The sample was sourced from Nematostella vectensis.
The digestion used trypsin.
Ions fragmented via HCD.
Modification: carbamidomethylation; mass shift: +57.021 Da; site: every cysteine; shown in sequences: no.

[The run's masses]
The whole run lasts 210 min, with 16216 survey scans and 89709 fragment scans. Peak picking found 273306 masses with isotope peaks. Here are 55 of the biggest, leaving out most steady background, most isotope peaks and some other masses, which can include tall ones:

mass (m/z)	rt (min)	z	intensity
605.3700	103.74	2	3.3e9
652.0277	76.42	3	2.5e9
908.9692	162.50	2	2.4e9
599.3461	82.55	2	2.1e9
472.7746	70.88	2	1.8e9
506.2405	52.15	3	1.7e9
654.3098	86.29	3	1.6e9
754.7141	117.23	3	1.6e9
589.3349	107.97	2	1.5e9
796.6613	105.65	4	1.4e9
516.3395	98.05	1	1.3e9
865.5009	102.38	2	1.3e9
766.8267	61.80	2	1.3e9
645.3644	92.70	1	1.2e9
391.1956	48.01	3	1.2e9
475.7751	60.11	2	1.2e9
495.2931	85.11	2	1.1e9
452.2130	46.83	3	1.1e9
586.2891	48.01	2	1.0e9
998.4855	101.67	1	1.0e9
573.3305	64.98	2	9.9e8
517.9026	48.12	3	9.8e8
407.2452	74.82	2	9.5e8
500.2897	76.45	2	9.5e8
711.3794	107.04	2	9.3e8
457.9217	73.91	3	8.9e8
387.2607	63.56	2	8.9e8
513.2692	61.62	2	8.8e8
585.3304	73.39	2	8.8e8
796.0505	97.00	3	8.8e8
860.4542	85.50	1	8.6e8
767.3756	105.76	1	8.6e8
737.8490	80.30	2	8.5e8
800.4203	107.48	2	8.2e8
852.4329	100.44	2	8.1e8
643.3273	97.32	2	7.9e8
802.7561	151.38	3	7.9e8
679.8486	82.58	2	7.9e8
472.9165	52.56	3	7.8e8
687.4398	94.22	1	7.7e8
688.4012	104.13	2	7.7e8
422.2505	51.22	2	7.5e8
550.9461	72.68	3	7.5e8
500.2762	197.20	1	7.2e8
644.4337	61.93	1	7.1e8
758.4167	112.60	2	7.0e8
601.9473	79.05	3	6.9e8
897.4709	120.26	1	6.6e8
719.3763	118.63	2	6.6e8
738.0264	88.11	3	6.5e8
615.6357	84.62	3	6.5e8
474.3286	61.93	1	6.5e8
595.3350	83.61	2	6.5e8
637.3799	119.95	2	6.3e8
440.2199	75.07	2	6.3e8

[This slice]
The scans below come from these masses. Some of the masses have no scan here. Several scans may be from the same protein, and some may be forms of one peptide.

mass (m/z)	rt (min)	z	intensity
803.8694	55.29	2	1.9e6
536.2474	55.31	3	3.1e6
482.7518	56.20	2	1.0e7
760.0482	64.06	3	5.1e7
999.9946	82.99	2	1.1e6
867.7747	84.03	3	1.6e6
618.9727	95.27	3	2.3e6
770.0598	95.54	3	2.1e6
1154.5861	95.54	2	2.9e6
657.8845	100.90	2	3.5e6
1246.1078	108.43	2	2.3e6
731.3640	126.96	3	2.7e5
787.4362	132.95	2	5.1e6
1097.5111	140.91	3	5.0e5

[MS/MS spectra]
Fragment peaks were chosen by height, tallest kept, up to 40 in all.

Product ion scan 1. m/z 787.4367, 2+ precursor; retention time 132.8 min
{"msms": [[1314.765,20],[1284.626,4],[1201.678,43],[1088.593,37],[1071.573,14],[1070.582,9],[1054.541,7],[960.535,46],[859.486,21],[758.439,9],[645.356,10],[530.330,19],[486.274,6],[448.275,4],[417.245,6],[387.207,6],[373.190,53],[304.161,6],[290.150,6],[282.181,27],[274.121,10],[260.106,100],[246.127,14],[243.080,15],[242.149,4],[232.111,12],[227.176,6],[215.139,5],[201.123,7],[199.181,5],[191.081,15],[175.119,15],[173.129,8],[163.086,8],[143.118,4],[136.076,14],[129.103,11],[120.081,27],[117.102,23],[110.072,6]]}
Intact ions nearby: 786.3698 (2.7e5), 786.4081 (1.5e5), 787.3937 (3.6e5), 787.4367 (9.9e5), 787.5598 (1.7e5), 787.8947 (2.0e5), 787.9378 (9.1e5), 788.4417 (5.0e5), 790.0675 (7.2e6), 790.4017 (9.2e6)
Ranked matches: {"VCILQTTLDLLER": "99%"}
Matched peaks: 175.119 = y1+, 199.181 = IL-CO internal, 215.139 = TL internal, 227.176 = IL internal, 232.111 = a2+, 242.149 = LQ internal, 246.127 = CI-CO internal, 260.106 = b2+, 274.121 = CI internal, 304.161 = y2+, 373.190 = b3+, 387.207 = CIL internal, 417.245 = y3+, 486.274 = b4+, 530.330 = y4+, 645.356 = y5+, 758.439 = y6+, 859.486 = y7+, 960.535 = y8+, 1070.582 = y9-H2O+, 1071.573 = y9-NH3+, 1088.593 = y9+, 1201.678 = y10+, 1314.765 = y11+

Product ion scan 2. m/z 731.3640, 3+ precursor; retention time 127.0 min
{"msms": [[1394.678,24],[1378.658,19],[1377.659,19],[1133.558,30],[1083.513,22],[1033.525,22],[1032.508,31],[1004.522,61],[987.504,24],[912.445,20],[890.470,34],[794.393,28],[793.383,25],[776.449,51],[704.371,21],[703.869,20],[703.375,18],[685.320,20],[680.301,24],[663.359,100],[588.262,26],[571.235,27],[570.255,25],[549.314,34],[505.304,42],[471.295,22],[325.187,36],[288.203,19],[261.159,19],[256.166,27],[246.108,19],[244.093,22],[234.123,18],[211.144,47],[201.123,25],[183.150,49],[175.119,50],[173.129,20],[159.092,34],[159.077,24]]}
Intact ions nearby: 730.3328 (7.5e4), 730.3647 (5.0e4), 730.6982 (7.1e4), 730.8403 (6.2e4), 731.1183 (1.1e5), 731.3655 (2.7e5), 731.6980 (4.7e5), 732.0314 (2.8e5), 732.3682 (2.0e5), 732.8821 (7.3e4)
Ranked matches: {"TGSLDNPINFENNLNNFLR": "99%"}
Matched peaks: 159.077 = b2+, 173.129 = SL-CO internal, 175.119 = y1+, 183.150 = PI-CO internal, 201.123 = SL internal, 211.144 = PI internal, 244.093 = EN internal, 246.108 = b3+, 261.159 = FL internal, 288.203 = y2+, 325.187 = NPI internal, 549.314 = y4+, 570.255 = b6-H2O+, 571.235 = b6-NH3+, 588.262 = b6+, 663.359 = y5+, 685.320 = b7+, 776.449 = y6+, 794.393 = y13-NH3++, 890.470 = y7+, 912.445 = b9+, 987.504 = y8-NH3+, 1004.522 = y8+, 1133.558 = y9+, 1377.659 = y11-NH3+, 1378.658 = y11-NH3+ isotope, 1394.678 = y11+

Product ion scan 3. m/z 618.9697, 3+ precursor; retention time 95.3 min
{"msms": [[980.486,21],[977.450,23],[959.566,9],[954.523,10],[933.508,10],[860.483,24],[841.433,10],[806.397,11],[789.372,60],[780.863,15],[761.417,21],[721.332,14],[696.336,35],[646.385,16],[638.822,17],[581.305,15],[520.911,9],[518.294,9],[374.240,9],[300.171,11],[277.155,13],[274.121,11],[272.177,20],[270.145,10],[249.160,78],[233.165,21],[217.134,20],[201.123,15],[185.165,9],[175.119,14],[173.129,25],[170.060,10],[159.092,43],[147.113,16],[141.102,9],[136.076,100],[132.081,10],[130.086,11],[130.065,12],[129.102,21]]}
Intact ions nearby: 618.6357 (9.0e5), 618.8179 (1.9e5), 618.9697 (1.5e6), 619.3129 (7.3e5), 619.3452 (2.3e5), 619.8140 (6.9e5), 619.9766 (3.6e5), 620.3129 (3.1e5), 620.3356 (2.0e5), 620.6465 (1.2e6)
Ranked matches: {"YLWDDSDVVDKEITR selected as M+1": "99%"}
Matched peaks: 136.076 = immonium Y, 159.092 = immonium W, 175.119 = y1+, 249.160 = a2+, 272.177 = LW-CO internal, 277.155 = b2+, 300.171 = LW internal, 518.294 = y4+, 581.305 = y10++, 638.822 = y11++, 646.385 = y5+, 696.336 = y12++, 761.417 = y6+, 780.863 = b13-H2O++, 789.372 = y13++, 860.483 = y7+

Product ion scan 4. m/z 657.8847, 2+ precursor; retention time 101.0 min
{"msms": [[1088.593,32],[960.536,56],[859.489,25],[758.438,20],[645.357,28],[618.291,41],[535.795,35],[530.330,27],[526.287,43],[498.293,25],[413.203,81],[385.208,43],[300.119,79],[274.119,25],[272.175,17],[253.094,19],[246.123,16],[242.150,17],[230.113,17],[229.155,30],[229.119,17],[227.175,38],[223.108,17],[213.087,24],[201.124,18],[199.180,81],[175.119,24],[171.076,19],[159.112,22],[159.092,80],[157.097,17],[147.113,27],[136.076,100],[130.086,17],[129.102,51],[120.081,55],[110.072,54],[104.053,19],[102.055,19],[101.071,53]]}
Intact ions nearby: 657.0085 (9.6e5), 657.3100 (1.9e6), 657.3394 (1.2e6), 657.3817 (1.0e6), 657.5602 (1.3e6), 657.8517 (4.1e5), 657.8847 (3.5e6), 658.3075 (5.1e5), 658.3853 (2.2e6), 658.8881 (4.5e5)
Against scan 1, this peptide measures about 259.10 Da lighter. The peaks in common include scan 1's y1+, y4+, y5+, y6+, y7+, y8+ and y9+. Moved by the same mass: scan 1's b4+ to 227.175 (b2+ here).
Ranked matches: {"ILQTTLDLLER": "99%"}
Matched peaks: 101.071 = immonium Q, 102.055 = immonium E, 175.119 = y1+, 199.180 = a2+, 227.175 = b2+, 530.330 = y4+, 535.795 = y9-H2O++, 645.357 = y5+, 758.438 = y6+, 859.489 = y7+, 960.536 = y8+, 1088.593 = y9+

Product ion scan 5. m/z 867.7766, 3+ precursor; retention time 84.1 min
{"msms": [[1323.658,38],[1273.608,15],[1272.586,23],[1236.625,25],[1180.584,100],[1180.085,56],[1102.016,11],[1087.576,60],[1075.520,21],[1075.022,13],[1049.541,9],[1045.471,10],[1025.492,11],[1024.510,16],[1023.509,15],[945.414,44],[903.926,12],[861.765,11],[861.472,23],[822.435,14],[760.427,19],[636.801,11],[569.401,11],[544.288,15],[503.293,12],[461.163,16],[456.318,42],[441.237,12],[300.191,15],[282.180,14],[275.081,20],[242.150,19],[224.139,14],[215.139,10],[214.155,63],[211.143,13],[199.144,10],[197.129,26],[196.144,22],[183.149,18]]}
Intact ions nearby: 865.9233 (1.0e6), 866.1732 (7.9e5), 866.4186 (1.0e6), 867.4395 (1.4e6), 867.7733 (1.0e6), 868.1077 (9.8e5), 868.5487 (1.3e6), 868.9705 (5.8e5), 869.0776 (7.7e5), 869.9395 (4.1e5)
Ranked matches: {"QIPLTEISSEKDGDPETGSIAASVR selected as M+1": "90%"}
Matched peaks: 183.149 = IP-CO internal, 197.129 = LT-H2O internal, 211.143 = IP internal, 214.155 = a2+, 215.139 = LT internal, 224.139 = b2-H2O+, 242.150 = b2+, 441.237 = PLTE internal, 503.293 = y5+, 544.288 = y11++, 760.427 = y8+, 861.472 = y9+, 861.765 = prec-NH3+++, 1024.510 = y20++, 1075.022 = y21++, 1075.520 = y21++ isotope, 1087.576 = y11+, 1180.085 = y23++, 1180.584 = y23++ isotope, 1236.625 = y24++, 1323.658 = b12-H2O+

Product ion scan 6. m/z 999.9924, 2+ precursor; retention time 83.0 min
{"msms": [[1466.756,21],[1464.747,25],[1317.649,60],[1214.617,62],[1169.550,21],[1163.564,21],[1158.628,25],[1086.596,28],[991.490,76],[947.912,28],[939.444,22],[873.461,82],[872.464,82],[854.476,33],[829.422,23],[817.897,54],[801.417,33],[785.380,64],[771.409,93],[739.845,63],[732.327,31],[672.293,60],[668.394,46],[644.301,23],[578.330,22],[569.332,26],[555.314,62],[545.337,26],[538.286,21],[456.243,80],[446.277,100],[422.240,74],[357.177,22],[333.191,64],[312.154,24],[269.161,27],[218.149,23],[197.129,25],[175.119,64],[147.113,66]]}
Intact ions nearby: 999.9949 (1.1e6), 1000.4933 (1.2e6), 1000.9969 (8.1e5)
Ranked matches: {"LCFNHLHQLEEGVGFAK": "90%"}
Matched peaks: 147.113 = y1+, 218.149 = y2+, 422.240 = y4+, 578.330 = y6+, 644.301 = a5+, 672.293 = b5+, 739.845 = b12++, 785.380 = b6+, 817.897 = b14++, 991.490 = prec-NH3++, 1163.564 = b9+, 1214.617 = y11+, 1464.747 = y13+

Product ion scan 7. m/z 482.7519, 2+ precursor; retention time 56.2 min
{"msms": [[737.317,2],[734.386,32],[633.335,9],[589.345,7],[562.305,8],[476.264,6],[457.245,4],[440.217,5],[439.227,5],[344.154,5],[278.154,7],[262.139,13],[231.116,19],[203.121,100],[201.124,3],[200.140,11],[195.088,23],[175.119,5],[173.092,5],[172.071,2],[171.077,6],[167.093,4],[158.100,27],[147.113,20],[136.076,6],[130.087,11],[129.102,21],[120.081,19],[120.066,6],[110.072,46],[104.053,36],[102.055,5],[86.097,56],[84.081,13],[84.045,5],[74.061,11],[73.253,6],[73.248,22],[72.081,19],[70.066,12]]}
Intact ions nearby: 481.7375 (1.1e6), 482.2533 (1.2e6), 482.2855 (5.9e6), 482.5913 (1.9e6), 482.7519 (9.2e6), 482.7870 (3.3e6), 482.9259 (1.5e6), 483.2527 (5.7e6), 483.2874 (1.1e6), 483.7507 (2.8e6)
Ranked matches: {"MVTAGNIMK": "90%"}
Matched peaks: 72.081 = immonium V, 74.061 = immonium T, 84.081 = immonium K-NH3, 86.097 = immonium L/I, 104.053 = immonium M, 129.102 = y1-H2O+, 130.087 = y1-NH3+, 147.113 = y1+, 172.071 = GN internal, 173.092 = TA internal, 201.124 = VT internal, 203.121 = a2+, 231.116 = b2+, 278.154 = y2+, 344.154 = TAGN internal, 562.305 = y5+, 633.335 = y6+, 734.386 = y7+

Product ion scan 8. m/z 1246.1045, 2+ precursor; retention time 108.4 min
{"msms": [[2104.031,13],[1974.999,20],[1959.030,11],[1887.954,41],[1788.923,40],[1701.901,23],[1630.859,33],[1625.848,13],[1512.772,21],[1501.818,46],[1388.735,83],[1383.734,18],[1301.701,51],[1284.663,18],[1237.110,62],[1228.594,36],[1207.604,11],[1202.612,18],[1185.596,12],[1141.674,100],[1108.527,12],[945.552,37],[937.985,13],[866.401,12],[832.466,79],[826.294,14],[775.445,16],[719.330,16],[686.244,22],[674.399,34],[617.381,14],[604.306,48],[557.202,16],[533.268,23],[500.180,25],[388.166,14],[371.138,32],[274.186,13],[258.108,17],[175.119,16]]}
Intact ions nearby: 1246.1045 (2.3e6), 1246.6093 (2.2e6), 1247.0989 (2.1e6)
Ranked matches: {"QMQEGESAELSCPVLGTGPFVVR": "99%"}
Matched peaks: 175.119 = y1+, 258.108 = QE internal, 274.186 = y2+, 371.138 = b3-NH3+, 388.166 = b3+, 500.180 = b4-NH3+, 557.202 = b5-NH3+, 617.381 = y5+, 674.399 = y6+, 686.244 = b6-NH3+, 775.445 = y7+, 832.466 = y8+, 945.552 = y9+, 1141.674 = y11+, 1237.110 = prec-H2O++, 1284.663 = y12-NH3+, 1301.701 = y12+, 1388.735 = y13+, 1501.818 = y14+, 1630.859 = y15+, 1701.901 = y16+, 1788.923 = y17+, 1974.999 = y19+, 2104.031 = y20+

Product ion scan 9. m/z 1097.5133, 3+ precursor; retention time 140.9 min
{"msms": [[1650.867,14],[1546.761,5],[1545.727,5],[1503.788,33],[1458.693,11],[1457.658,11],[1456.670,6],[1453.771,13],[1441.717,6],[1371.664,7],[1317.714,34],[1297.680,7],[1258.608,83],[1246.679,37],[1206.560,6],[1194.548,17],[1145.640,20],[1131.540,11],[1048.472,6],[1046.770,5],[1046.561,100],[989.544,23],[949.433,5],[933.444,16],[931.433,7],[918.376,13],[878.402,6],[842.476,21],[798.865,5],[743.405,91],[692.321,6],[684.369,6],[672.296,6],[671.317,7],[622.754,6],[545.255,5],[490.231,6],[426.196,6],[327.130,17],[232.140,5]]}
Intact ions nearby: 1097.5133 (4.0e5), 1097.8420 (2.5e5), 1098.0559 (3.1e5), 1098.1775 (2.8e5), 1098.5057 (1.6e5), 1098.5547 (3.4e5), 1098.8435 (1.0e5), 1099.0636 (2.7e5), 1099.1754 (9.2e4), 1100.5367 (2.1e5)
Ranked matches: {"DAHSLYCAPNDVITGMSSLPLDYVYFEGR": "90%"}
Matched peaks: 232.140 = y2+, 327.130 = PND internal, 426.196 = PNDV internal, 622.754 = b11++, 671.317 = y5+, 798.865 = b15-H2O++, 918.376 = b8+, 933.444 = y7+, 1048.472 = y8+, 1258.608 = y10+
Another precursor seems to contribute: SSIQEFWATVGFVPGAELTR [z=2] - 545.255 = b5+, 692.321 = b6+, 743.405 = y7+, 842.476 = y8+, 878.402 = b7+, 989.544 = y9+, 1046.561 = y10+, 1246.679 = y12+, 1317.714 = y13+, 1503.788 = y14+, 1650.867 = y15+

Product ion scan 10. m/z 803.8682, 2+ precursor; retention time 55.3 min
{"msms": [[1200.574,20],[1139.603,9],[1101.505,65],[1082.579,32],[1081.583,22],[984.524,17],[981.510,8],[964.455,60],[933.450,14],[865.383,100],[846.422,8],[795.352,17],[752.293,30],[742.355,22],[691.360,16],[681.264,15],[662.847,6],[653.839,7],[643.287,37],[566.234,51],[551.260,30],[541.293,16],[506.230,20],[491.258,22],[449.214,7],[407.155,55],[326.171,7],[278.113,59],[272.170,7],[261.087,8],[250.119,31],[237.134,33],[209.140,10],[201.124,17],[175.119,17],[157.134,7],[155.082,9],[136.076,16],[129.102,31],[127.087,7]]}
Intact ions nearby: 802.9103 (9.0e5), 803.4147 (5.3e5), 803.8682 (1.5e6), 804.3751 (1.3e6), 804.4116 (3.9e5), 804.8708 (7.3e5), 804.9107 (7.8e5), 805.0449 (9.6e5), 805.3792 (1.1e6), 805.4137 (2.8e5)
Ranked matches: {"NYEVHVLADGCSSR": "99%"}
Matched peaks: 136.076 = immonium Y, 175.119 = y1+, 209.140 = VH-CO internal, 237.134 = VH internal, 250.119 = a2+, 261.087 = b2-NH3+, 278.113 = b2+, 407.155 = b3+, 506.230 = b4+, 551.260 = y10++, 566.234 = y5+, 643.287 = b5+, 681.264 = y6+, 742.355 = b6+, 752.293 = y7+, 795.352 = prec-NH3++, 865.383 = y8+, 964.455 = y9+, 1101.505 = y10+, 1200.574 = y11+

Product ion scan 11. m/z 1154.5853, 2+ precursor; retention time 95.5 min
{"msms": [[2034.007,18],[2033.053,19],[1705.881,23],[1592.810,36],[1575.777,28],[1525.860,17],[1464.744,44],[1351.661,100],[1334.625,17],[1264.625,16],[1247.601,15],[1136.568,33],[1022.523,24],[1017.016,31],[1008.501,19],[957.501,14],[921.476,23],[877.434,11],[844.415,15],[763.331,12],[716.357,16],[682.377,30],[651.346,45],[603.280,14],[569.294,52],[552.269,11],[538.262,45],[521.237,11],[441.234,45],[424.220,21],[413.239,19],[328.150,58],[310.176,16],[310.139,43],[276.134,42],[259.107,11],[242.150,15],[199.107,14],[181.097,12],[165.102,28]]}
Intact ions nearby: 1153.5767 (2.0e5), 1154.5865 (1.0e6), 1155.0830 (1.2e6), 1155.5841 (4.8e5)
Ranked matches: {"FQPTEIQISQNTGNVLNNYK": "99%"}
Matched peaks: 181.097 = PT-H2O internal, 199.107 = PT internal, 242.150 = IQ internal, 259.107 = b2-NH3+, 276.134 = b2+, 310.139 = PTE-H2O internal, 310.176 = y2+, 328.150 = PTE internal, 424.220 = y3+, 441.234 = PTEI internal, 521.237 = y4-NH3+, 538.262 = y4+, 569.294 = PTEIQ internal, 603.280 = b5+, 651.346 = y5+, 682.377 = PTEIQI internal, 716.357 = b6+, 844.415 = b7+, 921.476 = y8+, 957.501 = b8+, 1008.501 = y18-NH3++, 1017.016 = y18++, 1022.523 = y9+, 1136.568 = y10+, 1247.601 = y11-NH3+, 1264.625 = y11+, 1334.625 = y12-NH3+, 1351.661 = y12+, 1464.744 = y13+, 1575.777 = y14-NH3+, 1592.810 = y14+, 1705.881 = y15+

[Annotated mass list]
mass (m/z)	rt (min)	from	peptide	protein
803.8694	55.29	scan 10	NYEVHVLADGCSSR	Isochorismatase-like domain-containing protein (A7S2I8)
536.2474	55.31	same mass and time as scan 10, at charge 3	NYEVHVLADGCSSR	Isochorismatase-like domain-containing protein (A7S2I8)
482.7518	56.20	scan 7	MVTAGNIMK	Isochorismatase-like domain-containing protein (A7S2I8)
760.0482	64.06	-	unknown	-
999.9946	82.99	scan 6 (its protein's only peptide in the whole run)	LCFNHLHQLEEGVGFAK	Tetratricopeptide repeat protein 7 N-terminal domain-containing protein (A7S813) (rests on one peptide)
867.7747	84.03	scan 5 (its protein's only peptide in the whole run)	QIPLTEISSEKDGDPETGSIAASVR selected as M+1	Tetratricopeptide repeat protein 7 N-terminal domain-containing protein (A7S813) (rests on one peptide)
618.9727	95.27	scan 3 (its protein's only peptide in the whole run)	YLWDDSDVVDKEITR selected as M+1	DUF885 domain-containing protein (A7SIJ5) (rests on one peptide)
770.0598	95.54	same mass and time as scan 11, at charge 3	FQPTEIQISQNTGNVLNNYK	Perlecan-like protein (A7SKK7)
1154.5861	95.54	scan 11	FQPTEIQISQNTGNVLNNYK	Perlecan-like protein (A7SKK7)
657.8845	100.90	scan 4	ILQTTLDLLER	Isochorismatase-like domain-containing protein (A7S2I8)
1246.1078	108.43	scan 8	QMQEGESAELSCPVLGTGPFVVR	Perlecan-like protein (A7SKK7)
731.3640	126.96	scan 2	TGSLDNPINFENNLNNFLR	Perlecan-like protein (A7SKK7)
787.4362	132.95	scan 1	VCILQTTLDLLER	Isochorismatase-like domain-containing protein (A7S2I8)
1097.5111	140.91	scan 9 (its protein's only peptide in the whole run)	DAHSLYCAPNDVITGMSSLPLDYVYFEGR	DUF885 domain-containing protein (A7SIJ5) (rests on one peptide)

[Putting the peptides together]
- Scans 1, 4, 7 and 10: 4 peptides of Isochorismatase-like domain-containing protein (NEMVEDRAFT_v1g165649, A7S2I8). These scans cover residues 42-50 and 114-140 of its 198 residues.
- Scans 2, 8 and 11: 3 peptides of Perlecan-like protein (NEMVEDRAFT_v1g213715, A7SKK7). These scans cover residues 14-36, 231-250 and 303-321 of its 327 residues.
- Scans 3 and 9: 2 peptides of DUF885 domain-containing protein (NEMVEDRAFT_v1g212808, A7SIJ5). These scans cover residues 350-378 and 668-682 of its 801 residues.
- Scans 5 and 6: 2 peptides of Tetratricopeptide repeat protein 7 N-terminal domain-containing protein (NEMVEDRAFT_v1g186808, A7S813). These scans cover residues 440-456 and 645-669 of its 840 residues.